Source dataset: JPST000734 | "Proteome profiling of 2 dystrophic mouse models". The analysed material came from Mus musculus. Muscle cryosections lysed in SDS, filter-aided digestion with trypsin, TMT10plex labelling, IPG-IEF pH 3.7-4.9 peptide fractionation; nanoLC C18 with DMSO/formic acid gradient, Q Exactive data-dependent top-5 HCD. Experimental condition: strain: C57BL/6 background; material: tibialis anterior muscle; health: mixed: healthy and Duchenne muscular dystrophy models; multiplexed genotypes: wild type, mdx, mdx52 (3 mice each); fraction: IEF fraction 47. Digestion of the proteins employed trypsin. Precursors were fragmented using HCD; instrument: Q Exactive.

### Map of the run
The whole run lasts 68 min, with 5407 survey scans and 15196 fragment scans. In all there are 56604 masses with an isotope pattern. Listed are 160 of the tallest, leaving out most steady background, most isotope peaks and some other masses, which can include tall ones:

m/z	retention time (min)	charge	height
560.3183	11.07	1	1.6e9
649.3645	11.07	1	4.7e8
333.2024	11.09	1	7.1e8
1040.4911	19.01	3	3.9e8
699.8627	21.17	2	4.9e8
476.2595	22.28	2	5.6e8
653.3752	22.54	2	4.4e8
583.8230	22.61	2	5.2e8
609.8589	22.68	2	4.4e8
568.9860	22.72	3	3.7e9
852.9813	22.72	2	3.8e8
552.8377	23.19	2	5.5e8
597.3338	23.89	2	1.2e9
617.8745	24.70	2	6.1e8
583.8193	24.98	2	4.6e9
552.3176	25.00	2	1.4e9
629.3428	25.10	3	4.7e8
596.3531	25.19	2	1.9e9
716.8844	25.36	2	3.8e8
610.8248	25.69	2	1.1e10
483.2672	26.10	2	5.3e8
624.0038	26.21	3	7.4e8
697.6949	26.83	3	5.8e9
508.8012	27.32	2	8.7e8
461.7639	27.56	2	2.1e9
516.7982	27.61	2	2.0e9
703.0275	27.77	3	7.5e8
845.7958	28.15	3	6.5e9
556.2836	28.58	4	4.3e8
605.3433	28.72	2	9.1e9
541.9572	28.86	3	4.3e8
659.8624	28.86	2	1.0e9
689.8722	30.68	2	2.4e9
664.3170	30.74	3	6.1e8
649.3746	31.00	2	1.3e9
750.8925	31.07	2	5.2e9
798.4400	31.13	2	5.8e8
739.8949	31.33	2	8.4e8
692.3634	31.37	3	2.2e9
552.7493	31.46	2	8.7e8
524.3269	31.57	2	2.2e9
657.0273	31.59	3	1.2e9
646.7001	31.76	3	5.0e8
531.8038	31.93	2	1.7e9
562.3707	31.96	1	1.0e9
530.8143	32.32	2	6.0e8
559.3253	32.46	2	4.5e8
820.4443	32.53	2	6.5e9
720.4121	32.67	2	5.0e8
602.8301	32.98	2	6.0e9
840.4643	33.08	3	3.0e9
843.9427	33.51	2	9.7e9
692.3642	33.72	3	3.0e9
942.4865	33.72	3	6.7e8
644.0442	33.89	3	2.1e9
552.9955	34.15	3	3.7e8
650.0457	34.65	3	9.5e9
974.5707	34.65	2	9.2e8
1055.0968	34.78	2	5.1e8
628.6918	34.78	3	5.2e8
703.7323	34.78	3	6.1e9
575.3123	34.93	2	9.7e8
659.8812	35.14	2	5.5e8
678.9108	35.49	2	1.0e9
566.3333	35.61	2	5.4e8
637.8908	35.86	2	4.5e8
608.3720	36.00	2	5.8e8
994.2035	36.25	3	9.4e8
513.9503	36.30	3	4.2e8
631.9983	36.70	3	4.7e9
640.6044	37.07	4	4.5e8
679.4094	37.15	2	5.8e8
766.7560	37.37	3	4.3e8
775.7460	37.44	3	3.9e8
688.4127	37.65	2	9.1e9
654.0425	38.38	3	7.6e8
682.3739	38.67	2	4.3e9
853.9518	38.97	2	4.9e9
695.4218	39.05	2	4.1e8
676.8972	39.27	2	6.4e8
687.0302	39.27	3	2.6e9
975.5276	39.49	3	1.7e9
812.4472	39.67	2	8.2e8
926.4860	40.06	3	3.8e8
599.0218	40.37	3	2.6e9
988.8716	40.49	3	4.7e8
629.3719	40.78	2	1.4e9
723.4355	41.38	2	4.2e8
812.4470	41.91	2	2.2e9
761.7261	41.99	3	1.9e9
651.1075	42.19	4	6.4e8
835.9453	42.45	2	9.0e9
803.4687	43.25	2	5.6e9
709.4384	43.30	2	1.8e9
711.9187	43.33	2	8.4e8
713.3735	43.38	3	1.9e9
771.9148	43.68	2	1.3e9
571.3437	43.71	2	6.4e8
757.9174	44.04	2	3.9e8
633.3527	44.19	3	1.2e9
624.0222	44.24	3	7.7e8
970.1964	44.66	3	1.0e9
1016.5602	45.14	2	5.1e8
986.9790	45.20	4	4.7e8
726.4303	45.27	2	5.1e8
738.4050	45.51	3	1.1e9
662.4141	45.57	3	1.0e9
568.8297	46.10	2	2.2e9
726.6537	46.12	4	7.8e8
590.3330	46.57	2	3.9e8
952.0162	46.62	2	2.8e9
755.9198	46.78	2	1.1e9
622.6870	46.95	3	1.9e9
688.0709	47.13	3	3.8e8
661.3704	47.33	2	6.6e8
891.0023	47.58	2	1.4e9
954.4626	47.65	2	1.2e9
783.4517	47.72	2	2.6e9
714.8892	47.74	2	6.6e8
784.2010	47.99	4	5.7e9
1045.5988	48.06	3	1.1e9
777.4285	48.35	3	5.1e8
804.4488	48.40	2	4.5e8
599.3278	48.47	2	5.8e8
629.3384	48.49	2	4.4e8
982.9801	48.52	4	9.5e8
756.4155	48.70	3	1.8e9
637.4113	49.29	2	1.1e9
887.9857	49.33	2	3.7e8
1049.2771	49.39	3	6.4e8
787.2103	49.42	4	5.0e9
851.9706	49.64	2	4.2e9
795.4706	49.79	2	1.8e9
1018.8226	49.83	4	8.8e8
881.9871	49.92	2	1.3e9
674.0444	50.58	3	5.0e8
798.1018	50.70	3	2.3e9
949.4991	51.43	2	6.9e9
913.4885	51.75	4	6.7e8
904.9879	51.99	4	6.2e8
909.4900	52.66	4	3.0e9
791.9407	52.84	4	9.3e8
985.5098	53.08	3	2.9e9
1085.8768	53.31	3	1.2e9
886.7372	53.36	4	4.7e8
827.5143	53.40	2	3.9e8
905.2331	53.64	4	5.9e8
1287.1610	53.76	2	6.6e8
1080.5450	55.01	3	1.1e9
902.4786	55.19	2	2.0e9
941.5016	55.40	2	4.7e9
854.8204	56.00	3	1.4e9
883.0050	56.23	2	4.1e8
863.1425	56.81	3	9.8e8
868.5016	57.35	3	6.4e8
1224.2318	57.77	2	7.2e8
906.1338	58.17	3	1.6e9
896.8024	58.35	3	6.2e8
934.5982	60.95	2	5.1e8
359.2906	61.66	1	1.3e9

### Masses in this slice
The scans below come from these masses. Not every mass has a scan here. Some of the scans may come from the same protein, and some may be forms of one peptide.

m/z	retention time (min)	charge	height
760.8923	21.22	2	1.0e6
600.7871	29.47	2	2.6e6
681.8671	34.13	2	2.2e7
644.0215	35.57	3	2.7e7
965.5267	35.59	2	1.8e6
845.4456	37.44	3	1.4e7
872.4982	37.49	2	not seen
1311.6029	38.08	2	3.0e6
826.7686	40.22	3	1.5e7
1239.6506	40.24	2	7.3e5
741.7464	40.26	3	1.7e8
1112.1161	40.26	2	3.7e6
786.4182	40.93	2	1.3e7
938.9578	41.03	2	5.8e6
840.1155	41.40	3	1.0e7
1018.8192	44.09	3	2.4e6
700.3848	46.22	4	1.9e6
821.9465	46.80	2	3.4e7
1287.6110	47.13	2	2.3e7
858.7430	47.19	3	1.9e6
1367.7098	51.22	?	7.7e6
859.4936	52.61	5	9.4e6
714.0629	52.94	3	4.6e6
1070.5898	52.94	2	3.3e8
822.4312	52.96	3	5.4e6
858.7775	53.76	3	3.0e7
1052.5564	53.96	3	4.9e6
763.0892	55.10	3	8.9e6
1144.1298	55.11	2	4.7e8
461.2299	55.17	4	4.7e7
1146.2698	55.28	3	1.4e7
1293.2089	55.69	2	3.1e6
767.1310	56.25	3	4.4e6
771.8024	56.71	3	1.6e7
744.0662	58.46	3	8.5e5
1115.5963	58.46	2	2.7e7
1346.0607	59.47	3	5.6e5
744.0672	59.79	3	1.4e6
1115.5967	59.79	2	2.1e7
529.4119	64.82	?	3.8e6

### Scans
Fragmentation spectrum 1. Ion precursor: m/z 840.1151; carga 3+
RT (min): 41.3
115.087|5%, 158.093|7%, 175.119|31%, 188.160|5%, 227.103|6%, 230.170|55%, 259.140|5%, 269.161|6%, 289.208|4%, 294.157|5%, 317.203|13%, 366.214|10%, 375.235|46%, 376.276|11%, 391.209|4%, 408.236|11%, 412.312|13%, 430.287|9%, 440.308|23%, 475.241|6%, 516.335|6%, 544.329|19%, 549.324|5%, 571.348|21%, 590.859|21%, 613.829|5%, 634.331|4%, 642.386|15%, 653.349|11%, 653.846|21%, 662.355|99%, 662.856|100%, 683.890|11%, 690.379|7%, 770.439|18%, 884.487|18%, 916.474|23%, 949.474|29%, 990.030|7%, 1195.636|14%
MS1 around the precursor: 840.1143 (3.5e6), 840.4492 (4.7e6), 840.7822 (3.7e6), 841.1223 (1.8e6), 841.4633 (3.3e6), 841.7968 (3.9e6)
Proposed peptide: (+229.16)-PIMAQNPVDPPGRPEVTDVTR, near certain
Peaks accounted for:
158.093,y(1)-NH3
175.119,y(1)
227.103,int PE
230.170,whole tag
259.140,y(2)-NH3
375.235,y(3)
408.236,int PPGR
412.312,a(2)
440.308,b(2)
571.348,b(3)
613.829,y(11)^2
634.331,int PPGRPE
642.386,b(4)
653.349,y(12)-H2O^2
653.846,y(12)-NH3^2
662.355,y(12)^2
662.856,y(12)^2 13C
690.379,y(6)
770.439,b(5)
884.487,b(6)
916.474,y(8)
1195.636,b(9)

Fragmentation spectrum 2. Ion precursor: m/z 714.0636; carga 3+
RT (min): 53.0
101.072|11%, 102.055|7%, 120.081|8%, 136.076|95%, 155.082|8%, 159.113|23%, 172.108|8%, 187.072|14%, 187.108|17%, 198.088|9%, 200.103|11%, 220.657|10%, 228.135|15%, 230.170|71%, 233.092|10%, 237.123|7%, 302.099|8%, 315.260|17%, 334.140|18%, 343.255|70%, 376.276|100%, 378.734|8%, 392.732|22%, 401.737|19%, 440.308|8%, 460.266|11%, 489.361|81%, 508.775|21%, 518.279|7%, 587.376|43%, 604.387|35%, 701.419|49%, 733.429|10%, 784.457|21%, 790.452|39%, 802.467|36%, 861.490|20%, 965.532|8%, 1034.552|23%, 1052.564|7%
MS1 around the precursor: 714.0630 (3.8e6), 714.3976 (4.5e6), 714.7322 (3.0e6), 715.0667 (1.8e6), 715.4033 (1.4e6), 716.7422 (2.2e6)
Proposed peptide: (+229.16)-LPFNTYSVQAGEDLK(+229.16), near certain
Peaks accounted for:
101.072,Imm-Q
102.055,Imm-E
120.081,Imm-F
136.076,Imm-Y
159.113,int SV-CO
172.108,int QA-CO
187.072,int GE
187.108,int SV
200.103,int QA
228.135,int VQ
230.170,whole tag
302.099,int GED
315.260,a(1)
343.255,b(1)
376.276,y(1)
440.308,b(2)
489.361,y(2)
587.376,b(3)
604.387,y(3)
701.419,b(4)
733.429,y(4)
784.457,b(5)-H2O
790.452,y(5)
802.467,b(5)
861.490,y(6)
965.532,b(6)
1034.552,b(7)-H2O
1052.564,b(7)

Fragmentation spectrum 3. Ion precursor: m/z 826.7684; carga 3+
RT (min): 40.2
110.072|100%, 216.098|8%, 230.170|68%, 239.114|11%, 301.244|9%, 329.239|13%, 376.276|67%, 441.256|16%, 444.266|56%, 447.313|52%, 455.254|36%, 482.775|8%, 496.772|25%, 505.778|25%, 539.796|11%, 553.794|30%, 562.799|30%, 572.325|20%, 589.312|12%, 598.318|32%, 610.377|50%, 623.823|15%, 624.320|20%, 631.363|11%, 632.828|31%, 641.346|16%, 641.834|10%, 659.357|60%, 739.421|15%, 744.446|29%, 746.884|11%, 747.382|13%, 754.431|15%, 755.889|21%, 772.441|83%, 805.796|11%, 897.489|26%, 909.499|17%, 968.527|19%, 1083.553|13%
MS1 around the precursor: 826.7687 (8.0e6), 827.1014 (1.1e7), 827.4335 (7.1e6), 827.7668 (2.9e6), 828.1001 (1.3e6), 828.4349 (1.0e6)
Proposed peptide: (+229.16)-VDQSLHTNASLDAASEYAK(+229.16), near certain
Peaks accounted for:
110.072,Imm-H
216.098,int QS
230.170,whole tag
239.114,int HT
301.244,a(1)
329.239,b(1)
376.276,y(1)
444.266,b(2)
447.313,y(2)
455.254,b(6)^2
496.772,b(7)-H2O^2
505.778,b(7)^2
553.794,b(8)-H2O^2
562.799,b(8)^2
572.325,b(3)
589.312,b(9)-H2O^2
598.318,b(9)^2
610.377,y(3)
631.363,a(4)
632.828,b(10)-H2O^2
641.346,b(4)-H2O
641.834,b(10)^2
659.357,b(4)
739.421,y(4)
744.446,a(5)
746.884,b(12)-H2O^2
747.382,b(12)-NH3^2
754.431,b(5)-H2O
755.889,b(12)^2
772.441,b(5)
897.489,y(6)
909.499,b(6)
968.527,y(7)
1083.553,y(8)

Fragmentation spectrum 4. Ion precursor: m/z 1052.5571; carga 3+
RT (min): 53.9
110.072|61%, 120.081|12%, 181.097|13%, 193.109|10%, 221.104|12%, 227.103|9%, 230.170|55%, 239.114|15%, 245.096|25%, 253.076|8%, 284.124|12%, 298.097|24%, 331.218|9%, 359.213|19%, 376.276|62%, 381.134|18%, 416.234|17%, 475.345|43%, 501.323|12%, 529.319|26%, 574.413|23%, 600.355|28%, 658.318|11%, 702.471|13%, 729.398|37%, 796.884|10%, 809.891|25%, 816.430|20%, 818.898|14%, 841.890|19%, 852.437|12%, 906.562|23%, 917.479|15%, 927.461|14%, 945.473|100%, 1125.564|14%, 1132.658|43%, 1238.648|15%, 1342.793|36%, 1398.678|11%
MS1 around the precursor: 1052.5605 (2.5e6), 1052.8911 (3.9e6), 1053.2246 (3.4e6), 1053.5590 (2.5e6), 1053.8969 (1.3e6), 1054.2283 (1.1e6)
Proposed peptide: (+229.16)-EGLAESEPM(+15.99)IC(+57.02)HTLPLPEGFQVVK(+229.16), near certain
Peaks accounted for:
110.072,Imm-H
120.081,Imm-F
221.104,int HT-H2O
227.103,int EP
230.170,whole tag
239.114,int HT
245.096,int PM(+15.99)
284.124,int PEG
298.097,int C(+57.02)H
331.218,a(1)
359.213,b(1)
376.276,y(1)
416.234,b(2)
475.345,y(2)
501.323,a(3)
529.319,b(3)
574.413,y(3)
600.355,b(4)
658.318,int PEGFQV
702.471,y(4)
729.398,b(5)
816.430,b(6)
841.890,b(13)-H2O^2
906.562,y(6)
917.479,a(7)
927.461,b(7)-H2O
945.473,b(7)
1125.564,b(18)^2
1132.658,y(8)
1238.648,b(10)-CH4SO
1342.793,y(10)
1398.678,b(11)-CH4SO

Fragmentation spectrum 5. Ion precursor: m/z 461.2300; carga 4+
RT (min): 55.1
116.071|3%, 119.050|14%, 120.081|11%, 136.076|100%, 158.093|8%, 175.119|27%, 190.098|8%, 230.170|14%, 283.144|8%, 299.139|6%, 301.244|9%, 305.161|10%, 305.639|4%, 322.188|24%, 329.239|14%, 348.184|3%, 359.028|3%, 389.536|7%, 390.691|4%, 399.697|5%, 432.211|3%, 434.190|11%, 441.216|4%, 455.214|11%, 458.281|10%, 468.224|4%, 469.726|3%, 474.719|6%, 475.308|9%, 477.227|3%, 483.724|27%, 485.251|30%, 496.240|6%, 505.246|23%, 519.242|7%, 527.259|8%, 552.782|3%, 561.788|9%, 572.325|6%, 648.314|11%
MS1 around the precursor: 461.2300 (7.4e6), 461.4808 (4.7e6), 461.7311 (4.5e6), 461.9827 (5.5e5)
Proposed peptide: (+229.16)-VENLTEGAIYYFR + a potassium ion in place of a proton (+37.956 Da) (site open), very likely
Peaks accounted for:
120.081,Imm-F
136.076,Imm-Y
158.093,y(1)-NH3
175.119,y(1)
230.170,whole tag
301.244,a(1)
305.161,y(2)-NH3
322.188,y(2)
329.239,b(1)
468.224,y(3)-NH3
485.251,y(3)
496.240,b(2)
648.314,y(4)

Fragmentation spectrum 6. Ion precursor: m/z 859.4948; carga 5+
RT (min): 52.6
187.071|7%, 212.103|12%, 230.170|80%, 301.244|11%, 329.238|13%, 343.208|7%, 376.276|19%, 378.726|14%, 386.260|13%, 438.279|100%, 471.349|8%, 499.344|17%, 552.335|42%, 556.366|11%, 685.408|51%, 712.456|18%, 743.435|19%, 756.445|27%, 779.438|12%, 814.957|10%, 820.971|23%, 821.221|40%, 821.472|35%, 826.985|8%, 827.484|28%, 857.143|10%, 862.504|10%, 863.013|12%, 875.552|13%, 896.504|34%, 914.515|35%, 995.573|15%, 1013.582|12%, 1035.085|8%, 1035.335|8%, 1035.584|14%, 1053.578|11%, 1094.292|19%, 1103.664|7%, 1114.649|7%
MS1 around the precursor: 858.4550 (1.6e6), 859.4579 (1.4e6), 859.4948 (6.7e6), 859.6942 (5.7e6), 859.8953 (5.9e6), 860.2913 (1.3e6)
Proposed peptide: (+229.16)-VGLGEAASVPGTVK(+229.16)PEDK(+229.16)LEAPELDLDSE(+14.02)LRK(+229.16), likely; alternatively (+229.16)-VGLGEAASVPGTVK(+229.16)PEDK(+229.16)LEAPELDLDSELR(+14.02)K(+229.16), long shot
Fragments explained for the leading candidate:
187.071,int GE
230.170,whole tag
301.244,a(1)
329.238,b(1)
376.276,y(1)
386.260,b(2)
438.279,y(5)^2
471.349,a(3)
499.344,b(3)
552.335,y(7)^2
556.366,b(4)
685.408,b(5)
712.456,int PGTVK(+229.16)
743.435,y(15)^3
756.445,b(6)
779.438,y(11)^2
814.957,y(12)^2
827.484,b(7)
857.143,y(18)^3
863.013,b(14)^2
875.552,y(5)
896.504,b(8)-H2O
914.515,b(8)
995.573,b(9)-H2O
1013.582,b(9)
1094.292,y(23)^3
1103.664,y(7)
1114.649,y(15)^2

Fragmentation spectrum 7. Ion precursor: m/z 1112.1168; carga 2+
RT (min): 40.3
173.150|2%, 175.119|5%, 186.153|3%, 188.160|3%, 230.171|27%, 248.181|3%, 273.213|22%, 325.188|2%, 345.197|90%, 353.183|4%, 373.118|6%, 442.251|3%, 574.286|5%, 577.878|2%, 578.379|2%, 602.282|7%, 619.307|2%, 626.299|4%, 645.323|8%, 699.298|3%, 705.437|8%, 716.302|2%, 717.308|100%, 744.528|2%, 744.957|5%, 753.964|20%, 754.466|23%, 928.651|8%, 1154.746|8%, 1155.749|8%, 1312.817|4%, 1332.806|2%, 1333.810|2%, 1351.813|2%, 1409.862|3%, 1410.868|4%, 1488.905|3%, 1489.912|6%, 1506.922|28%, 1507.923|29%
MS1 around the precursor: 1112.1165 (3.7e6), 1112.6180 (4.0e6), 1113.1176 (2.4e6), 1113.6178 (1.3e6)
Proposed peptide: (+229.16)-DPC(+57.02)DPPGTPEAIIVK(+229.16)R, near certain
Peaks accounted for:
175.119,y(1)
230.171,whole tag
345.197,b(1)
353.183,int PPGT
373.118,int PC(+57.02)D
442.251,b(2)
574.286,a(3)
577.878,y(8)^2
578.379,y(8)^2 13C
602.282,b(3)
699.298,b(4)-H2O
705.437,y(11)^2
717.308,b(4)
744.528,y(4)
744.957,y(12)-H2O^2
753.964,y(12)^2
754.466,y(12)^2 13C
928.651,y(6)
1154.746,y(8)
1155.749,y(8) 13C
1312.817,y(10)
1409.862,y(11)
1410.868,y(11) 13C
1488.905,y(12)-H2O
1506.922,y(12)
1507.923,y(12) 13C

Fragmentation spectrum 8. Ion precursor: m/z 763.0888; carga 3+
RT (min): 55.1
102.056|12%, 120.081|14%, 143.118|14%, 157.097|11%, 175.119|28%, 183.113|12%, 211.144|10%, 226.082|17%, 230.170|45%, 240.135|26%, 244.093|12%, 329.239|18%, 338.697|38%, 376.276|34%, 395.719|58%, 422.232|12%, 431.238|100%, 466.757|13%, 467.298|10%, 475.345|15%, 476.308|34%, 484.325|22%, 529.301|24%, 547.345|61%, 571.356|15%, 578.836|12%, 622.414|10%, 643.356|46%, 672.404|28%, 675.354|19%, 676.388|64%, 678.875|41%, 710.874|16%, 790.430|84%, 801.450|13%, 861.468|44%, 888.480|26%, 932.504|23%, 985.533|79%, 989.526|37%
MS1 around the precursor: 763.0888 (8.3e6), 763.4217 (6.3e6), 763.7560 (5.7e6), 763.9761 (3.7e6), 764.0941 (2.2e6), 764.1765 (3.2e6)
Proposed peptide: (+229.16)-VFAENAAGLSLPSETSPLVR, near certain
Peaks accounted for:
102.056,Imm-E
120.081,Imm-F
175.119,y(1)
211.144,int LP
226.082,int EN-H2O
230.170,whole tag
244.093,int EN
329.239,b(1)
467.298,y(4)-NH3
476.308,b(2)
484.325,y(4)
547.345,b(3)
571.356,y(5)
672.404,y(6)
676.388,b(4)
790.430,b(5)
801.450,y(7)
861.468,b(6)
888.480,y(8)
932.504,b(7)
985.533,y(9)
989.526,b(8)

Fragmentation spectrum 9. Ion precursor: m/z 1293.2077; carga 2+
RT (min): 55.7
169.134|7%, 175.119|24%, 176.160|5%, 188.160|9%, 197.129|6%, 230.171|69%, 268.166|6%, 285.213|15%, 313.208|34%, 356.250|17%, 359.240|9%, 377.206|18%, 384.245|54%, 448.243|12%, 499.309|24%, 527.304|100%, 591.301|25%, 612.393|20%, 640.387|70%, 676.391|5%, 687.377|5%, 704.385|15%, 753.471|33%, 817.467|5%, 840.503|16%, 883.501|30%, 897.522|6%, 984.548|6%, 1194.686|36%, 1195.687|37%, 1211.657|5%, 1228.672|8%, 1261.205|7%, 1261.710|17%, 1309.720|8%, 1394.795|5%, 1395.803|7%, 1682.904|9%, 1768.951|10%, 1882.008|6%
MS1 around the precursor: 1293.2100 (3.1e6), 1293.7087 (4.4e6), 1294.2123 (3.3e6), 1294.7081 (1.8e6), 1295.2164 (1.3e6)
Proposed peptide: (+229.16)-M(+15.99)AE(+14.02)ILSGTETVPLTPVAQEALR, very likely
Peaks accounted for:
175.119,y(1)
230.171,whole tag
268.166,int PVA
359.240,y(3)
377.206,b(1)
384.245,b(2)-CH4SO
448.243,b(2)
527.304,b(3)-CH4SO
591.301,b(3)
640.387,b(4)-CH4SO
676.391,a(4)
687.377,y(6)
704.385,b(4)
753.471,b(5)-CH4SO
817.467,b(5)
840.503,b(6)-CH4SO
883.501,y(8)
897.522,b(7)-CH4SO
984.548,y(9)
1194.686,y(11)
1195.687,y(11) 13C
1261.205,p-CH4SO^2
1261.710,p-CH4SO^2 13C
1394.795,y(13)
1395.803,y(13) 13C
1768.951,y(17)

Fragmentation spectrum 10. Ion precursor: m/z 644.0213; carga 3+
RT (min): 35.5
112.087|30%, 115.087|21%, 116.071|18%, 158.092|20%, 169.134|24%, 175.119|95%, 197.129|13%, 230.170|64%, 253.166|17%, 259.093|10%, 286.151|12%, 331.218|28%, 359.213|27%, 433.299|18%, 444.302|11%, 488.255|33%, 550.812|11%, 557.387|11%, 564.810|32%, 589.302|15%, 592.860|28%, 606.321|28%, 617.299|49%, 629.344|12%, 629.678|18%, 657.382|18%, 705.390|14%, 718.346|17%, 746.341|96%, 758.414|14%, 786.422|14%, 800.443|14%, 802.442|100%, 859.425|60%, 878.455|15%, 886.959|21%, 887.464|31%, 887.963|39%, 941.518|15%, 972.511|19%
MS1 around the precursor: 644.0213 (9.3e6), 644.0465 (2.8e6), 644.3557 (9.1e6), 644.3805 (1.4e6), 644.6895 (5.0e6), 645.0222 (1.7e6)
Proposed peptide: (+229.16)-EEEELLRPVTTTQR, near certain
Peaks accounted for:
112.087,Imm-R-NH3
158.092,y(1)-NH3
169.134,int PV-CO
175.119,y(1)
197.129,int PV
230.170,whole tag
259.093,int EE
286.151,y(2)-NH3
331.218,a(1)
359.213,b(1)
488.255,b(2)
564.810,b(7)^2
589.302,a(3)
592.860,y(10)^2
606.321,y(5)
617.299,b(3)
657.382,y(11)^2
705.390,y(6)
718.346,a(4)
746.341,b(4)
786.422,y(13)^2
802.442,y(7)
859.425,b(5)
941.518,y(8)-NH3
972.511,b(6)

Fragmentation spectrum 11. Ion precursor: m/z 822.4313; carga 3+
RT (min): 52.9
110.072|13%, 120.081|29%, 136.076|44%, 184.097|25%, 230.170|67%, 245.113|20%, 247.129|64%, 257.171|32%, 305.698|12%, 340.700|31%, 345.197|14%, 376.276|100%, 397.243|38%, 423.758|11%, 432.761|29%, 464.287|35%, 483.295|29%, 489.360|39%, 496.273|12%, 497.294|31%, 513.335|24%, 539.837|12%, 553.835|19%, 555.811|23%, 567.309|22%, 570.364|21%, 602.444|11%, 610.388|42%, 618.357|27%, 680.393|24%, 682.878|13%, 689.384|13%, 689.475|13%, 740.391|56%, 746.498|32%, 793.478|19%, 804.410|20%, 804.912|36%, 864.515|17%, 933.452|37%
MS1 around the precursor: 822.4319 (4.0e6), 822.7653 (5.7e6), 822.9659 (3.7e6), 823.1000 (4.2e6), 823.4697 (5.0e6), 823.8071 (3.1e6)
Proposed peptide: (+229.16)-W(+31.99)IQDEIEFGYIEAPHK(+229.16), toss-up
Peaks accounted for:
110.072,Imm-H
120.081,Imm-F
136.076,Imm-Y
230.170,whole tag
257.171,y(2)^2
305.698,y(3)^2
376.276,y(1)
513.335,y(2)
610.388,y(3)
689.384,b(3)
804.410,b(4)
933.452,b(5)

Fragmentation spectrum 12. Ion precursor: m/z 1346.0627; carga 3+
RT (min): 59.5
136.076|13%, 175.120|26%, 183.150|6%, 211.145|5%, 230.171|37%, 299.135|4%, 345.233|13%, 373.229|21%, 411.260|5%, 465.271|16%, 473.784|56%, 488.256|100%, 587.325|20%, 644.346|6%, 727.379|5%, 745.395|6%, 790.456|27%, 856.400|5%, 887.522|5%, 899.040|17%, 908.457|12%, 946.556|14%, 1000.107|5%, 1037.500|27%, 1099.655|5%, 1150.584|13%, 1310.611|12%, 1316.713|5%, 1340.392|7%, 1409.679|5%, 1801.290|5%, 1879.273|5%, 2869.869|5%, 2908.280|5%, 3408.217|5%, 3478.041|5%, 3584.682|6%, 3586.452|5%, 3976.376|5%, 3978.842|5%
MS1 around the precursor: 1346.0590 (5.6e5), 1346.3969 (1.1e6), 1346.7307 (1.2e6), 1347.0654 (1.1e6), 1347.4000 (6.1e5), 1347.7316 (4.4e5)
Proposed peptide: (+229.16)-E(+14.02)DVGTYELC(+57.02)VSNTAGSITVPITVIVLDRPGPPGPIR, toss-up
Peaks accounted for:
136.076,Imm-Y
175.120,y(1)
183.150,int PI-CO
211.145,int PI
230.171,whole tag
345.233,a(1)
373.229,b(1)
411.260,int ITVP
465.271,y(9)-NH3^2
473.784,y(9)^2
488.256,b(2)
587.325,b(3)
644.346,b(4)
727.379,b(5)-H2O
745.395,b(5)
790.456,y(8)
899.040,y(17)^2
908.457,b(6)
946.556,y(9)
1037.500,b(7)
1150.584,b(8)
1310.611,b(9)
1340.392,p-NH3^3
1409.679,b(10)

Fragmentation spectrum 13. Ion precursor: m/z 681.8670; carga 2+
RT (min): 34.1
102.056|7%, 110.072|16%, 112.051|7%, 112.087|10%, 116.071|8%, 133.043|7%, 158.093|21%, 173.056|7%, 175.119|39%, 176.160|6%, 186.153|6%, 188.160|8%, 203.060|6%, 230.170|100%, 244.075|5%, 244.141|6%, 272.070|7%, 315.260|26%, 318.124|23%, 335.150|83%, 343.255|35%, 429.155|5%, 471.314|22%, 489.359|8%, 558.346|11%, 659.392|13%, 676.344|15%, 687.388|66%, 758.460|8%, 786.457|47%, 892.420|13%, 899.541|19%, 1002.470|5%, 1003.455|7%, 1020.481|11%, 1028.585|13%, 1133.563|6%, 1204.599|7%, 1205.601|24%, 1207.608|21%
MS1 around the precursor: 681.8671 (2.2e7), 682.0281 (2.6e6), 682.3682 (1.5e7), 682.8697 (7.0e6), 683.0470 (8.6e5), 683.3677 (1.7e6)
Proposed peptide: (+229.16)-LQSEVIEC(+57.02)R, near certain
Peaks accounted for:
102.056,Imm-E
112.087,Imm-R-NH3
133.043,Imm-C(cam)
158.093,y(1)-NH3
175.119,y(1)
230.170,whole tag
315.260,a(1)
318.124,y(2)-NH3
335.150,y(2)
343.255,b(1)
471.314,b(2)
558.346,b(3)
659.392,a(4)
676.344,y(5)
687.388,b(4)
758.460,a(5)
786.457,b(5)
892.420,y(7)
899.541,b(6)
1002.470,y(8)-H2O
1003.455,y(8)-NH3
1020.481,y(8)
1028.585,b(7)

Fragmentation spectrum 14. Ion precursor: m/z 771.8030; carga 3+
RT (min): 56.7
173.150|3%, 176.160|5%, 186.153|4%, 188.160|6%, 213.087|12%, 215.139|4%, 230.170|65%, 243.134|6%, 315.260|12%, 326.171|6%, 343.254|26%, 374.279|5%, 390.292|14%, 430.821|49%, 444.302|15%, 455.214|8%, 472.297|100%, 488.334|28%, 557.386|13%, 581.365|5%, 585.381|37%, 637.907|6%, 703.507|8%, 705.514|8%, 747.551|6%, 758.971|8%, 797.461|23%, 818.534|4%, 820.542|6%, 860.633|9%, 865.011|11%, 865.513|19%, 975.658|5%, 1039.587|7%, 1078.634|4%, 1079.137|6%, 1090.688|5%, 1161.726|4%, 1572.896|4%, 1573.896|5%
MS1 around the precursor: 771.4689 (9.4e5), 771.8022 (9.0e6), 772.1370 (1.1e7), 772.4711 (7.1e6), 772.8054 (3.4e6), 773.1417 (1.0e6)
Proposed peptide: no peptide assigned

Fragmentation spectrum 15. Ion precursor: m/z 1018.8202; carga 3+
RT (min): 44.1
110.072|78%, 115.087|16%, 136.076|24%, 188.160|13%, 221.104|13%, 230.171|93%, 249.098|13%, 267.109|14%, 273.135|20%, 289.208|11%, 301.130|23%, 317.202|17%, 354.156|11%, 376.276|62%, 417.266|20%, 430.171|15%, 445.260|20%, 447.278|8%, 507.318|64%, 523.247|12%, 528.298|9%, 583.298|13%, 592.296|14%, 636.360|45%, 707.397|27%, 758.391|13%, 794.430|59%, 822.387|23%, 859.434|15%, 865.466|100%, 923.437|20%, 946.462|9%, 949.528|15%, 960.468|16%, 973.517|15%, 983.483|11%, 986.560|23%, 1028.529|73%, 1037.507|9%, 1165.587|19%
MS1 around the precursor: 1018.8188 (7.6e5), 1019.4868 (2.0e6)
Proposed peptide: (+229.16)-SQM(+15.99)TETRESLSTYEHYASAEMK(+229.16) as its M+1 isotope, very likely
Peaks accounted for:
110.072,Imm-H
136.076,Imm-Y
230.171,whole tag
249.098,int EH-H2O
267.109,int EH
273.135,int HY-CO
289.208,a(1)
301.130,int HY
317.202,b(1)
376.276,y(1)
417.266,a(2)
430.171,int YEH
445.260,b(2)
507.318,y(2)
528.298,b(3)-CH4SO
583.298,y(8)^2
592.296,b(3)
636.360,y(3)
707.397,y(4)
758.391,b(5)-CH4SO
794.430,y(5)
822.387,b(5)
859.434,b(6)-CH4SO
865.466,y(6)
923.437,b(6)
1028.529,y(7)
1165.587,y(8)

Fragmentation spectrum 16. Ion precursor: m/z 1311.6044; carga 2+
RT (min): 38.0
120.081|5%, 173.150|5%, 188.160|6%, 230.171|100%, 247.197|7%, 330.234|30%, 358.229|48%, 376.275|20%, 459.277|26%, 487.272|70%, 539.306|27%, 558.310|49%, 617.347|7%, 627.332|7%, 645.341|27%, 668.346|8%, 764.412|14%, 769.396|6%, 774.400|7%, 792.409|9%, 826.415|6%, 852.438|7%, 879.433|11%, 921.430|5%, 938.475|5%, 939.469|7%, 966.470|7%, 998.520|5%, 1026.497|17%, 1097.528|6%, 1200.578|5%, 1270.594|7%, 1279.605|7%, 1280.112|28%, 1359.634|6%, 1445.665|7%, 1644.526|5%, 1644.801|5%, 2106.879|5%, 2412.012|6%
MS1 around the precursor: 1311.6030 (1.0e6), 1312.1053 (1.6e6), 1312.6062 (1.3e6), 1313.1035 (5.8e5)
Proposed peptide: (+229.16)-QEASFSSFSSSSASSM(+15.99)TEM(+31.99)K(+229.16), very likely
Peaks accounted for:
120.081,Imm-F
230.171,whole tag
330.234,a(1)
358.229,b(1)
376.275,y(1)
459.277,a(2)
487.272,b(2)
539.306,y(2)
558.310,b(3)
617.347,a(4)
627.332,b(4)-H2O
645.341,b(4)
668.346,y(3)
764.412,a(5)
769.396,y(4)
774.400,b(5)-H2O
792.409,b(5)
852.438,y(5)-CH4SO
879.433,b(6)
938.475,a(7)
939.469,y(6)-CH4SO
966.470,b(7)
1026.497,y(7)-CH4SO
1097.528,y(8)-CH4SO
1200.578,b(9)
1279.605,p-CH4SO^2
1445.665,y(12)-CH4SO

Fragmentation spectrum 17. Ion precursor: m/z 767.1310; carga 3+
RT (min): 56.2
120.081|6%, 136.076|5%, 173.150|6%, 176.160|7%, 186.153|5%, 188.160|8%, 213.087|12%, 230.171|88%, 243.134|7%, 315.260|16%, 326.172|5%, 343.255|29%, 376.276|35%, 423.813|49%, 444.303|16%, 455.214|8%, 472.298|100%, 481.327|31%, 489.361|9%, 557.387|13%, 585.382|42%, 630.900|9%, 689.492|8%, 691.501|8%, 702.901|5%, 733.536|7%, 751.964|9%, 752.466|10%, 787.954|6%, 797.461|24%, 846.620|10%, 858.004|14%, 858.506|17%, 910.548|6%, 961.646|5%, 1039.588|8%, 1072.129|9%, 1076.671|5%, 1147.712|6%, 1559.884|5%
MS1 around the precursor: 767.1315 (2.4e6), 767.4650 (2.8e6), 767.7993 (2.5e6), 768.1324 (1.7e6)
Proposed peptide: (+229.16)-LEIPDLELADDLK(+229.16)K(+229.16), near certain
Peaks accounted for:
213.087,int PD
230.171,whole tag
243.134,int EI
315.260,a(1)
326.172,int IPD
343.255,b(1)
376.276,y(1)
423.813,y(3)^2
444.303,a(2)
455.214,int EIPD
472.298,b(2)
481.327,y(4)^2
557.387,a(3)
585.382,b(3)
630.900,y(7)^2
733.536,y(2)
751.964,y(9)^2
752.466,y(9)^2 13C
797.461,b(5)
846.620,y(3)
858.004,y(11)^2
858.506,y(11)^2 13C
910.548,b(6)
961.646,y(4)
1039.588,b(7)
1076.671,y(5)
1147.712,y(6)

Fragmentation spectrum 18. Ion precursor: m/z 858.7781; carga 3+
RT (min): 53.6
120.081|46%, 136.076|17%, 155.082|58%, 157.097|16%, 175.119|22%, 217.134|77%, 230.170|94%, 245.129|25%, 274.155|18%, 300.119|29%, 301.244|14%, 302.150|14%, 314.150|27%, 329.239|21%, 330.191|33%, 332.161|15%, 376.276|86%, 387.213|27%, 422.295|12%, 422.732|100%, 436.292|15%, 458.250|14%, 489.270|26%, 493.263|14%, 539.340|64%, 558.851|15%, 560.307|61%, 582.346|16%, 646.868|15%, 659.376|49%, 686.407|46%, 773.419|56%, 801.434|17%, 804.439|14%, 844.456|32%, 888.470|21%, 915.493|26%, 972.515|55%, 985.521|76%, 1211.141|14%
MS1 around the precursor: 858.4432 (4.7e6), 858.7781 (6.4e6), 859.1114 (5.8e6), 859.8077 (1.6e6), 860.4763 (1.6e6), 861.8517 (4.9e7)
Proposed peptide: (+229.16)-VC(+57.02)AVNAAGVGPFSEPSDFYK(+229.16) as its M+1 isotope, near certain
Peaks accounted for:
120.081,Imm-F
136.076,Imm-Y
155.082,int GP
157.097,int GV
217.134,int PF-CO
230.170,whole tag
245.129,int PF
300.119,int PSD
301.244,a(1)
302.150,int GPF
314.150,int PFS-H2O
329.239,b(1)
332.161,int PFS
376.276,y(1)
489.270,b(2)
493.263,y(6)^2
539.340,y(2)
560.307,b(3)
659.376,b(4)
686.407,y(3)
773.419,b(5)
801.434,y(4)
844.456,b(6)
888.470,y(5)
915.493,b(7)
972.515,b(8)
985.521,y(6)

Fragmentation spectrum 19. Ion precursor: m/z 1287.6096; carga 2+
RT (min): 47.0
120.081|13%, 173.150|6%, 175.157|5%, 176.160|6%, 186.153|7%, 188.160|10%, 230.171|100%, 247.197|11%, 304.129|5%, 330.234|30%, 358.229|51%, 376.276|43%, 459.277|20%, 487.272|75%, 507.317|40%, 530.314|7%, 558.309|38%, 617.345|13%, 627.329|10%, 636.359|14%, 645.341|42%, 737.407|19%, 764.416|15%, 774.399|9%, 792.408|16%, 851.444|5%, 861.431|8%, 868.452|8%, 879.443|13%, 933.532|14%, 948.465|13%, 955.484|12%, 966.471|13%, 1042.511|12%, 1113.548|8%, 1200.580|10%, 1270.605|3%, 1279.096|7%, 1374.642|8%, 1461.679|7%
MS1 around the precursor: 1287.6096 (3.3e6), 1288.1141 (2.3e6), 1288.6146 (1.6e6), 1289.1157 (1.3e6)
Against scan 16, the neutral mass is about 47.99 Da lighter. Shared peaks include that scan's b(2), b(3), b(4), b(5), b(6), b(7), b(9) and y(1).
Proposed peptide: (+229.16)-QEASFSSFSSSSASSMTEMK(+229.16), near certain
Peaks accounted for:
120.081,Imm-F
230.171,whole tag
330.234,a(1)
358.229,b(1)
376.276,y(1)
459.277,a(2)
487.272,b(2)
507.317,y(2)
530.314,a(3)
558.309,b(3)
617.345,a(4)
627.329,b(4)-H2O
636.359,y(3)
645.341,b(4)
737.407,y(4)
764.416,a(5)
774.399,b(5)-H2O
792.408,b(5)
851.444,a(6)
861.431,b(6)-H2O
868.452,y(5)
879.443,b(6)
948.465,b(7)-H2O
955.484,y(6)
966.471,b(7)
1042.511,y(7)
1113.548,b(8)
1200.580,b(9)
1279.096,p-NH3^2
1374.642,b(11)
1461.679,b(12)

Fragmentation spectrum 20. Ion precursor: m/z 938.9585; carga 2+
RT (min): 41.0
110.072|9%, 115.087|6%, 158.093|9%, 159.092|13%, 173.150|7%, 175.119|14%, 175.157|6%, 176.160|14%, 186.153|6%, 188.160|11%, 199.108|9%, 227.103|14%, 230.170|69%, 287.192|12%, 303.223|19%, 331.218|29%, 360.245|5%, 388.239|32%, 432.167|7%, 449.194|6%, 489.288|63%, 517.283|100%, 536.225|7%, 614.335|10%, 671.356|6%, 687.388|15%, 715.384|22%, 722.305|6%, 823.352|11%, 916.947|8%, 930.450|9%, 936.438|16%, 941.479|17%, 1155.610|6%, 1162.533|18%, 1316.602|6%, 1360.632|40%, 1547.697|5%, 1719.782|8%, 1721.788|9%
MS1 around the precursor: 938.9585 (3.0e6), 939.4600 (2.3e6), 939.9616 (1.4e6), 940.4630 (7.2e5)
Proposed peptide: (+229.16)-TGEPTPEITWSC(+57.02)GGR, near certain
Peaks accounted for:
158.093,y(1)-NH3
159.092,Imm-W
175.119,y(1)
199.108,int PT
227.103,int EP
230.170,whole tag
303.223,a(1)
331.218,b(1)
360.245,a(2)
388.239,b(2)
432.167,y(4)-NH3
449.194,y(4)
489.288,a(3)
517.283,b(3)
536.225,y(5)
614.335,b(4)
687.388,a(5)
715.384,b(5)
722.305,y(6)
823.352,y(7)
930.450,p-NH3^2
936.438,y(8)
941.479,b(7)
1155.610,b(9)
1162.533,y(10)
1360.632,y(12)

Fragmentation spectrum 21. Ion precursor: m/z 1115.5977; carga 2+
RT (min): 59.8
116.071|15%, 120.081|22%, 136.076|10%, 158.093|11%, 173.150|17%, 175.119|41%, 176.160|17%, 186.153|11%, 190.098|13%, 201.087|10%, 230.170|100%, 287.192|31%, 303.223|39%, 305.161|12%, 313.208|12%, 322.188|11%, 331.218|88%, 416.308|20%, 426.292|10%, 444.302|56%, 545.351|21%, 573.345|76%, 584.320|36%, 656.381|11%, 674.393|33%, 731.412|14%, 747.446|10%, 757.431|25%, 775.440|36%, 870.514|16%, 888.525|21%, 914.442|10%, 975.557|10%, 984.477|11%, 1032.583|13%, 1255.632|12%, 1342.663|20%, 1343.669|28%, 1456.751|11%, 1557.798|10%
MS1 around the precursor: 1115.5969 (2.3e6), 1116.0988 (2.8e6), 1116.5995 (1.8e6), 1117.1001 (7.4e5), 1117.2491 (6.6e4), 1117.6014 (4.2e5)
Proposed peptide: (+229.16)-TLETTISGLTAGE(+14.02)EYVFR, toss-up; alternatively (+229.16)-TLETTISGLTAGEE(+14.02)YVFR, toss-up
Fragments explained for the leading candidate:
120.081,Imm-F
136.076,Imm-Y
158.093,y(1)-NH3
175.119,y(1)
201.087,int GE(+14.02)
230.170,whole tag
303.223,a(1)
305.161,y(2)-NH3
322.188,y(2)
331.218,b(1)
416.308,a(2)
426.292,b(2)-H2O
444.302,b(2)
545.351,a(3)
573.345,b(3)
584.320,y(4)
656.381,b(4)-H2O
674.393,b(4)
747.446,a(5)
757.431,b(5)-H2O
775.440,b(5)
870.514,b(6)-H2O
888.525,b(6)
975.557,b(7)
984.477,y(8)
1032.583,b(8)
1255.632,y(11)
1342.663,y(12)
1343.669,y(12) 13C

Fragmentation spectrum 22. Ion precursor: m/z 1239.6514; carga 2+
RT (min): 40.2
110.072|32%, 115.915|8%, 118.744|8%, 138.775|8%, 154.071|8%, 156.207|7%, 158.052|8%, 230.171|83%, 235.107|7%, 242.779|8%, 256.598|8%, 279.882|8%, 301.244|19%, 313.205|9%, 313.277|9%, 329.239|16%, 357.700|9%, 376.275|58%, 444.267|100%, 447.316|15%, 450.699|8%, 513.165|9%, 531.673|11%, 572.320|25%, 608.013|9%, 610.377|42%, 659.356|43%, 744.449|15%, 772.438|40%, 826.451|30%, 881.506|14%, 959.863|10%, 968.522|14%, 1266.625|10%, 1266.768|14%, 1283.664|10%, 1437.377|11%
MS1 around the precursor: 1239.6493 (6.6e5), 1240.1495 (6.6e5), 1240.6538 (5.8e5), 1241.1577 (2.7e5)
Same neutral mass as scan 3, at another charge and at about the same time. Recurring here: scan 3's b(2), b(3), b(4), b(5), y(1), y(2), y(3) and y(7).
Proposed peptide: (+229.16)-VDQSLHTNASLDAASEYAK(+229.16), near certain
Peaks accounted for:
110.072,Imm-H
230.171,whole tag
235.107,int YA
301.244,a(1)
329.239,b(1)
376.275,y(1)
444.267,b(2)
447.316,y(2)
572.320,b(3)
610.377,y(3)
659.356,b(4)
744.449,a(5)
772.438,b(5)
826.451,y(5)
968.522,y(7)
1266.625,y(10)-NH3
1283.664,y(10)

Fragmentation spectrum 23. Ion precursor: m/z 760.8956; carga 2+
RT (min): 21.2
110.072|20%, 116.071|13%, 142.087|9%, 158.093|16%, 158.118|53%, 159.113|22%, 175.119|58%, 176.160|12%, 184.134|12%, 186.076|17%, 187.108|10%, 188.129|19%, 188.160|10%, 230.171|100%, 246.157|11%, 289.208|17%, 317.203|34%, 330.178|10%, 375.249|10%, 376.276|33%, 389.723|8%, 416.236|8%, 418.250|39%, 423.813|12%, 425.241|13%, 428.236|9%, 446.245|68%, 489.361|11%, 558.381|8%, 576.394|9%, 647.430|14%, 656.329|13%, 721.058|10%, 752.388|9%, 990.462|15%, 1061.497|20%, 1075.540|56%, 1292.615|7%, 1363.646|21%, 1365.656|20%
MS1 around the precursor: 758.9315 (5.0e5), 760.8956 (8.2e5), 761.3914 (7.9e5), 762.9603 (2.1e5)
Proposed peptide: (+229.16)-SEPSESSGAITAR, near certain
Peaks accounted for:
158.093,y(1)-NH3
175.119,y(1)
230.171,whole tag
246.157,y(2)
289.208,a(1)
317.203,b(1)
330.178,y(3)-NH3
418.250,a(2)
428.236,b(2)-H2O
446.245,b(2)
990.462,b(8)
1061.497,b(9)
1075.540,y(11)

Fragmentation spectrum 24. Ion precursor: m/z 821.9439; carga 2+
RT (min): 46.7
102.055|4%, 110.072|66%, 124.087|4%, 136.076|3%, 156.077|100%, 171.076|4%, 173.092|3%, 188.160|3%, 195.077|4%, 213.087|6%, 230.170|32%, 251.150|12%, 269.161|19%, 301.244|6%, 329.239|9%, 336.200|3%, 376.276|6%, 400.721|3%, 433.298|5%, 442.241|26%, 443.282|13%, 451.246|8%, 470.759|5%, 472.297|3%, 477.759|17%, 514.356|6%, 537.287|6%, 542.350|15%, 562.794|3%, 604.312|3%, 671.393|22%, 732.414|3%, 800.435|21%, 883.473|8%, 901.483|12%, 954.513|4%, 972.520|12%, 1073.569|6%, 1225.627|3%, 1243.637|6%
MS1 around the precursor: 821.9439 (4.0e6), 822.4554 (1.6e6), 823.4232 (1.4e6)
Proposed peptide: (+229.16)-VNVEETATSTILH, near certain
Peaks accounted for:
102.055,Imm-E
110.072,Imm-H
156.077,y(1)
173.092,int TA
230.170,whole tag
251.150,y(2)-H2O
269.161,y(2)
301.244,a(1)
329.239,b(1)
443.282,b(2)
514.356,a(3)
542.350,b(3)
671.393,b(4)
800.435,b(5)
883.473,b(6)-H2O
901.483,b(6)
954.513,b(7)-H2O
972.520,b(7)
1073.569,b(8)
1243.637,b(10)-H2O

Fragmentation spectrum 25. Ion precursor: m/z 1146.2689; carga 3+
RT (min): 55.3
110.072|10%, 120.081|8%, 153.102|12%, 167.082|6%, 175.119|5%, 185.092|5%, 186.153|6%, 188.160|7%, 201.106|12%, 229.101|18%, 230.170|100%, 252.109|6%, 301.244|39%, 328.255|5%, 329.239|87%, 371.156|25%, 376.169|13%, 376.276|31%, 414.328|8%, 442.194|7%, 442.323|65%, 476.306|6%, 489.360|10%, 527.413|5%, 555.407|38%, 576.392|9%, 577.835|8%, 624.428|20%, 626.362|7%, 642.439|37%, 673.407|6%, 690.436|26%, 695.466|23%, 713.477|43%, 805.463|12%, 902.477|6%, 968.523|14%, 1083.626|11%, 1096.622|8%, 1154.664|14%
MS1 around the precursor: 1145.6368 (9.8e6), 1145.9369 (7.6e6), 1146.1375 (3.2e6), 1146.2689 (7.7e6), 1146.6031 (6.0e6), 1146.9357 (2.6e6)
Proposed peptide: (+229.16)-VFAENAAGLSLPSETSPLVRAEDPVFLPSPP, toss-up; alternatively (+229.16)-LPAQSK(+229.16)ASSSSPC(+57.02)SHSSESSLGSDNIK(+229.16) as its M+1 isotope, long shot
Fragments explained for the leading candidate:
120.081,Imm-F
230.170,whole tag
301.244,a(1)
329.239,b(1)
476.306,b(2)
902.477,y(17)-H2O^2
968.523,y(9)

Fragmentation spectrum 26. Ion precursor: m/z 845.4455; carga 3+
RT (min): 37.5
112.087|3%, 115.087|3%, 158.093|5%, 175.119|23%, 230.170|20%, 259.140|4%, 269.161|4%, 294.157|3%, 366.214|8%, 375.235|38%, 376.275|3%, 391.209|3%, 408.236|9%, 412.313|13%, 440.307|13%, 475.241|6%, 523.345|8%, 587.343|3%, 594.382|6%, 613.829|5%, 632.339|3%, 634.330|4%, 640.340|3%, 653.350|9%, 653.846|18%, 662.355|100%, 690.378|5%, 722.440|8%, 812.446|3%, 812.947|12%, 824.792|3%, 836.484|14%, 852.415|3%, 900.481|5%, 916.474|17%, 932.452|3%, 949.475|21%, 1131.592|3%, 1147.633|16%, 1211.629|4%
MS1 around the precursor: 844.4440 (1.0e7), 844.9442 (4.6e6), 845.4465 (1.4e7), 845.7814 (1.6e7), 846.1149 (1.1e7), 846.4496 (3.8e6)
Against scan 1, this peptide measures about 15.99 Da heavier. Recurring here: scan 1's b(2), y(1), y(3), y(6), y(8), y(11)^2 and y(12)^2. Moved by the same mass: scan 1's b(3) to 587.343, b(6) to 900.481, b(9) to 1211.629.
Proposed peptide: (+229.16)-PIM(+15.99)AQNPVDPPGRPEVTDVTR, very likely
Peaks accounted for:
112.087,Imm-R-NH3
158.093,y(1)-NH3
175.119,y(1)
230.170,whole tag
259.140,y(2)-NH3
375.235,y(3)
408.236,int PPGR
412.313,a(2)
440.307,b(2)
523.345,b(3)-CH4SO
587.343,b(3)
594.382,b(4)-CH4SO
613.829,y(11)^2
634.330,int PPGRPE
653.350,y(12)-H2O^2
653.846,y(12)-NH3^2
662.355,y(12)^2
690.378,y(6)
722.440,b(5)-CH4SO
836.484,b(6)-CH4SO
900.481,b(6)
916.474,y(8)
1147.633,b(9)-CH4SO
1211.629,b(9)

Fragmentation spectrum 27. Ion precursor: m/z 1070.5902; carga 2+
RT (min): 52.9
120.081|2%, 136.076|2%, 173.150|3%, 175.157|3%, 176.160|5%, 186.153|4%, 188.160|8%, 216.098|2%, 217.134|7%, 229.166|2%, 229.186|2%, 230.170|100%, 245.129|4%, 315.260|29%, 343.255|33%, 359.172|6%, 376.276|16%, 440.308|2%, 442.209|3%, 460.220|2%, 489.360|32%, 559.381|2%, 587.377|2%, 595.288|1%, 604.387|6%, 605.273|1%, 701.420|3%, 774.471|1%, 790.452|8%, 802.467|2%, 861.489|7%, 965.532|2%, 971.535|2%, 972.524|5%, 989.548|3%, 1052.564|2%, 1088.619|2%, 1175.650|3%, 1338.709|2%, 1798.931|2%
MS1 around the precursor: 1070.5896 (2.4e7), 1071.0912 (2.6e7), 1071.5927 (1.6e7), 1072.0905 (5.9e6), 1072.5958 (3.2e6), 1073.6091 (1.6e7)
Same neutral mass as scan 2, at another charge and at about the same time. Recurring here: scan 2's b(5), b(6), b(7), y(1), y(2), y(3), y(5) and y(6).
Proposed peptide: (+229.16)-LPFNTYSVQAGEDLK(+229.16), near certain
Peaks accounted for:
120.081,Imm-F
136.076,Imm-Y
216.098,int NT
217.134,int PF-CO
230.170,whole tag
245.129,int PF
315.260,a(1)
343.255,b(1)
359.172,int PFN
376.276,y(1)
440.308,b(2)
460.220,int PFNT
489.360,y(2)
559.381,a(3)
587.377,b(3)
604.387,y(3)
701.420,b(4)
774.471,a(5)
790.452,y(5)
802.467,b(5)
861.489,y(6)
965.532,b(6)
971.535,y(7)-H2O
972.524,y(7)-NH3
989.548,y(7)
1052.564,b(7)
1088.619,y(8)
1175.650,y(9)
1338.709,y(10)

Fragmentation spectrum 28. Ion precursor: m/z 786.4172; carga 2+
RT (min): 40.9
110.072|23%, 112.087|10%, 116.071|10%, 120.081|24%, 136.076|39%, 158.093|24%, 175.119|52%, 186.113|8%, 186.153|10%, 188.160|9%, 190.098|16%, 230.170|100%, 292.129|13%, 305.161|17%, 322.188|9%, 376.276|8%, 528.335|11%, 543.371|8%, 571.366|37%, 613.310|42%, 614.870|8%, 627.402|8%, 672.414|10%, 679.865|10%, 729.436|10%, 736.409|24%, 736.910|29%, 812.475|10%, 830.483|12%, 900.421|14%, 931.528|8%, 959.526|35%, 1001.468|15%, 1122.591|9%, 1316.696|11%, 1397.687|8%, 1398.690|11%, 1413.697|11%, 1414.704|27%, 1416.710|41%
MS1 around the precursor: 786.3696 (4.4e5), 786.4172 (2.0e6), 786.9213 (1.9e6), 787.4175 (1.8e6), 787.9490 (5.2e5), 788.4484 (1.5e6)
Proposed peptide: (+229.16)-LK(+100.02)TGTEYQFR, very likely
Peaks accounted for:
112.087,Imm-R-NH3
120.081,Imm-F
136.076,Imm-Y
158.093,y(1)-NH3
175.119,y(1)
230.170,whole tag
292.129,int YQ
305.161,y(2)-NH3
322.188,y(2)
543.371,a(2)
571.366,b(2)
613.310,y(4)
672.414,b(3)
729.436,b(4)
812.475,b(5)-H2O
830.483,b(5)
900.421,y(7)
931.528,a(6)
959.526,b(6)
1001.468,y(8)
1122.591,b(7)

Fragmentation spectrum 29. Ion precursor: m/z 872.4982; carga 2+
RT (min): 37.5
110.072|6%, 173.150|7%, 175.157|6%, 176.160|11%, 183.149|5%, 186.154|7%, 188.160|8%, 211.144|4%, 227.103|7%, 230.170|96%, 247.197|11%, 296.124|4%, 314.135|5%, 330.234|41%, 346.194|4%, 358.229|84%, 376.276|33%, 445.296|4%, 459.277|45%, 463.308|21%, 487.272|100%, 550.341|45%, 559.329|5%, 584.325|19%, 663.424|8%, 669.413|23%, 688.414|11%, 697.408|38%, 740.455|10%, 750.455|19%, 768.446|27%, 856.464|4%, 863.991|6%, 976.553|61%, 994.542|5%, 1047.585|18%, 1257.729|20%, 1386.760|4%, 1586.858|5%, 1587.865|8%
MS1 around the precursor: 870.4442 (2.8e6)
Proposed peptide: (+229.16)-QEPIAPESISSK(+229.16), near certain
Peaks accounted for:
183.149,int PI-CO
211.144,int PI
227.103,int EP
230.170,whole tag
296.124,int PES-H2O
314.135,int PES
330.234,a(1)
358.229,b(1)
376.276,y(1)
445.296,y(2)-H2O
459.277,a(2)
463.308,y(2)
487.272,b(2)
550.341,y(3)
584.325,b(3)
663.424,y(4)
669.413,a(4)
697.408,b(4)
740.455,a(5)
750.455,y(5)
768.446,b(5)
863.991,p-NH3^2
976.553,y(7)
994.542,b(7)
1047.585,y(8)
1257.729,y(10)
1386.760,y(11)

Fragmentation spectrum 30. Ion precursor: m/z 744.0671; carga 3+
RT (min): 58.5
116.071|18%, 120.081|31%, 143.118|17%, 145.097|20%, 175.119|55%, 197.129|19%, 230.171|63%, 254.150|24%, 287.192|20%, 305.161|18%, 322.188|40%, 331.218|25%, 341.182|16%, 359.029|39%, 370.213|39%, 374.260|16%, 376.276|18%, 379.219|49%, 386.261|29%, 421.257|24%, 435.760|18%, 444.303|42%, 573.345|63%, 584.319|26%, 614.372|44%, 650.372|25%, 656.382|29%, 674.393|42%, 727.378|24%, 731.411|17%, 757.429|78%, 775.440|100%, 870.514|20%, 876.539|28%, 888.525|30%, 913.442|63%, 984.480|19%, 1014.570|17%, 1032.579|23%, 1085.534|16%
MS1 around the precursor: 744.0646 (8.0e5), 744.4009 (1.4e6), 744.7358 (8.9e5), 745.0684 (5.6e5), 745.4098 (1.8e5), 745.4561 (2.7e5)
Proposed peptide: (+229.16)-TLETTISGLTAGEE(+14.02)YVFR, very likely
Peaks accounted for:
120.081,Imm-F
175.119,y(1)
230.171,whole tag
305.161,y(2)-NH3
322.188,y(2)
331.218,b(1)
421.257,y(3)
444.303,b(2)
573.345,b(3)
584.319,y(4)
656.382,b(4)-H2O
674.393,b(4)
727.378,y(5)
757.429,b(5)-H2O
775.440,b(5)
870.514,b(6)-H2O
888.525,b(6)
913.442,y(7)
984.480,y(8)
1014.570,b(8)-H2O
1032.579,b(8)
1085.534,y(9)

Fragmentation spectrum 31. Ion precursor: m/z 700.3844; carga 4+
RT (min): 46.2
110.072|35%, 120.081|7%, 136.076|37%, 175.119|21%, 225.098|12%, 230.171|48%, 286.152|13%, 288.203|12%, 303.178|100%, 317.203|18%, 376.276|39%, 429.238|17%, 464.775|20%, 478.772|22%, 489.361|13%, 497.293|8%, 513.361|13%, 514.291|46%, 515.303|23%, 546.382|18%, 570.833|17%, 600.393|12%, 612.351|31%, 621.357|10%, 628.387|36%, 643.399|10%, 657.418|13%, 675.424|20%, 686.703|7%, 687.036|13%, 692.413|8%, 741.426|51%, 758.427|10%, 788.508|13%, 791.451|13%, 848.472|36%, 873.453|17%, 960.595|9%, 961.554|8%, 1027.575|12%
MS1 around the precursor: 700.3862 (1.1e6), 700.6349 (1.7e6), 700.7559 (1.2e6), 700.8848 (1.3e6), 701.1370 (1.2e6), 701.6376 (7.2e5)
Proposed peptide: (+229.16)-SPTLYGISHDDLK(+229.16)GDPLLDQR, near certain
Peaks accounted for:
110.072,Imm-H
136.076,Imm-Y
175.119,y(1)
225.098,int SH
230.171,whole tag
286.152,y(2)-NH3
303.178,y(2)
317.203,b(1)
497.293,b(3)-H2O
515.303,b(3)
600.393,a(4)
628.387,b(4)
643.399,int DLK(+229.16)G
686.703,b(15)^3
687.036,b(15)^3 13C
692.413,y(10)^2
741.426,y(6)
791.451,b(5)
848.472,b(6)
961.554,b(7)

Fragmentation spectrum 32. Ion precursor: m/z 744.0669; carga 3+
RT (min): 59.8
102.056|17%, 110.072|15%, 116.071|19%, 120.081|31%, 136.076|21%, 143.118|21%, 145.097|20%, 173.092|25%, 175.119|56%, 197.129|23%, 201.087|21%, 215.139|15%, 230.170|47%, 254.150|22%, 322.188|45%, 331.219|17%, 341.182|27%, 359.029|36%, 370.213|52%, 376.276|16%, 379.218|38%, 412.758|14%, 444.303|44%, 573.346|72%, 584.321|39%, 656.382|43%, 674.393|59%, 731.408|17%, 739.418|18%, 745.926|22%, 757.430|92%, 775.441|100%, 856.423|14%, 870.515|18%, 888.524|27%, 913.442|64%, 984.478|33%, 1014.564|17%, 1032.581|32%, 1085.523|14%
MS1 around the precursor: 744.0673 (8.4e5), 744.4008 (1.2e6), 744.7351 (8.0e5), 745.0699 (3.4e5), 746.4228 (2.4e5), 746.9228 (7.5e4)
Proposed peptide: (+229.16)-TLETTISGLTAGE(+14.02)EYVFR, toss-up; alternatively (+229.16)-TLETTISGLTAGEE(+14.02)YVFR, toss-up
Fragments explained for the leading candidate:
102.056,Imm-E
120.081,Imm-F
136.076,Imm-Y
145.097,int TA-CO
173.092,int TA
175.119,y(1)
197.129,int TI-H2O
201.087,int GE(+14.02)
215.139,int TI
230.170,whole tag
322.188,y(2)
331.219,b(1)
444.303,b(2)
573.346,b(3)
584.321,y(4)
656.382,b(4)-H2O
674.393,b(4)
757.430,b(5)-H2O
775.441,b(5)
856.423,y(6)
870.515,b(6)-H2O
888.524,b(6)
913.442,y(7)
984.478,y(8)
1014.564,b(8)-H2O
1032.581,b(8)
1085.523,y(9)

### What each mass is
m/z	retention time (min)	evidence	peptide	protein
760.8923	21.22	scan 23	(+229.16)-SEPSESSGAITAR	Ttn
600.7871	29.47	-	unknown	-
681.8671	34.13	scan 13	(+229.16)-LQSEVIEC(+57.02)R	Ttn
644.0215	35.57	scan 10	(+229.16)-EEEELLRPVTTTQR	Ttn
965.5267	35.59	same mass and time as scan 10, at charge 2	(+229.16)-EEEELLRPVTTTQR	Ttn
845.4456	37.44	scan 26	(+229.16)-PIM(+15.99)AQNPVDPPGRPEVTDVTR	Ttn
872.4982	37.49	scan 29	(+229.16)-QEPIAPESISSK(+229.16)	Ttn
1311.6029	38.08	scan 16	(+229.16)-QEASFSSFSSSSASSM(+15.99)TEM(+31.99)K(+229.16)	Ttn
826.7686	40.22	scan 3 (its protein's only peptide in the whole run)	(+229.16)-VDQSLHTNASLDAASEYAK(+229.16)	Nln (rests on one peptide)
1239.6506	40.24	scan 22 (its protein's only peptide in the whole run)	(+229.16)-VDQSLHTNASLDAASEYAK(+229.16)	Nln (rests on one peptide)
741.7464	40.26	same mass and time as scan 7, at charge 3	(+229.16)-DPC(+57.02)DPPGTPEAIIVK(+229.16)R	Ttn
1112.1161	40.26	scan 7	(+229.16)-DPC(+57.02)DPPGTPEAIIVK(+229.16)R	Ttn
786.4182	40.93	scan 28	(+229.16)-LK(+100.02)TGTEYQFR	Ttn
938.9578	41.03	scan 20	(+229.16)-TGEPTPEITWSC(+57.02)GGR	Ttn
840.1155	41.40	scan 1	(+229.16)-PIMAQNPVDPPGRPEVTDVTR	Ttn
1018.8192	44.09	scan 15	(+229.16)-SQM(+15.99)TETRESLSTYEHYASAEMK(+229.16) as its M+1 isotope	Ttn
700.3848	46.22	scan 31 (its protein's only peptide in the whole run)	(+229.16)-SPTLYGISHDDLK(+229.16)GDPLLDQR	Snrnp200 (rests on one peptide)
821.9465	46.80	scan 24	(+229.16)-VNVEETATSTILH	Ttn
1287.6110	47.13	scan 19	(+229.16)-QEASFSSFSSSSASSMTEMK(+229.16)	Ttn
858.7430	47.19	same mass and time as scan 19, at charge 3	(+229.16)-QEASFSSFSSSSASSMTEMK(+229.16)	Ttn
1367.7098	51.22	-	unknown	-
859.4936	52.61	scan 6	(+229.16)-VGLGEAASVPGTVK(+229.16)PEDK(+229.16)LEAPELDLDSE(+14.02)LRK(+229.16) (site uncertain)	Ttn
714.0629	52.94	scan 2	(+229.16)-LPFNTYSVQAGEDLK(+229.16)	Ttn
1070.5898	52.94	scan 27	(+229.16)-LPFNTYSVQAGEDLK(+229.16)	Ttn
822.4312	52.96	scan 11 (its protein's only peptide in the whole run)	(+229.16)-W(+31.99)IQDEIEFGYIEAPHK(+229.16) (only a guess)	Padi2, if the peptide is right (rests on one peptide)
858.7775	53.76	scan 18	(+229.16)-VC(+57.02)AVNAAGVGPFSEPSDFYK(+229.16) as its M+1 isotope	Ttn
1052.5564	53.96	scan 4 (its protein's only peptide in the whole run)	(+229.16)-EGLAESEPM(+15.99)IC(+57.02)HTLPLPEGFQVVK(+229.16)	Ctcf (rests on one peptide)
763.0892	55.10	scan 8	(+229.16)-VFAENAAGLSLPSETSPLVR	Ttn
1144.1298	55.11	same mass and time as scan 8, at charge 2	(+229.16)-VFAENAAGLSLPSETSPLVR	Ttn
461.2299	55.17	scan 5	(+229.16)-VENLTEGAIYYFR with a potassium ion in place of a proton (+37.956 Da); the site is not settled	Ttn
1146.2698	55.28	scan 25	(+229.16)-VFAENAAGLSLPSETSPLVRAEDPVFLPSPP (only a guess)	Ttn, if the peptide is right
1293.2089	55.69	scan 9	(+229.16)-M(+15.99)AE(+14.02)ILSGTETVPLTPVAQEALR	Ttn
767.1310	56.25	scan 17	(+229.16)-LEIPDLELADDLK(+229.16)K(+229.16)	Ttn
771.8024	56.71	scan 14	unknown	-
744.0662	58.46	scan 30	(+229.16)-TLETTISGLTAGEE(+14.02)YVFR	Ttn
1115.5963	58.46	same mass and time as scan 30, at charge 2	(+229.16)-TLETTISGLTAGEE(+14.02)YVFR	Ttn
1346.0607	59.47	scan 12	(+229.16)-E(+14.02)DVGTYELC(+57.02)VSNTAGSITVPITVIVLDRPGPPGPIR (only a guess)	Ttn, if the peptide is right
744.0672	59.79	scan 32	(+229.16)-TLETTISGLTAGE(+14.02)EYVFR (site uncertain)	Ttn
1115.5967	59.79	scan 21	(+229.16)-TLETTISGLTAGE(+14.02)EYVFR (site uncertain)	Ttn
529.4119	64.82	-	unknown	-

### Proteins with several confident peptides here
- Scans 1, 2, 5, 6, 7, 8, 9, 10, 13, 15, 16, 17, 18, 19, 20, 21, 23, 24, 26, 27, 28, 29, 30 and 32: 19 peptides of Titin (Ttn, A2ASS6). These scans cover residues 25176-25185, 25308-25323, 25790-25821, 25965-25977, 26105-26119, 26147-26159, 26476-26488, 27139-27156, 27846-27865, 28929-28948, 30721-30741, 31230-31243, 31707-31715, 33703-33724, 33990-34003, 34305-34326, 34629-34640, 35049-35068 and 35142-35156 of its 35213 residues. Scans 12 and 25 may belong here too.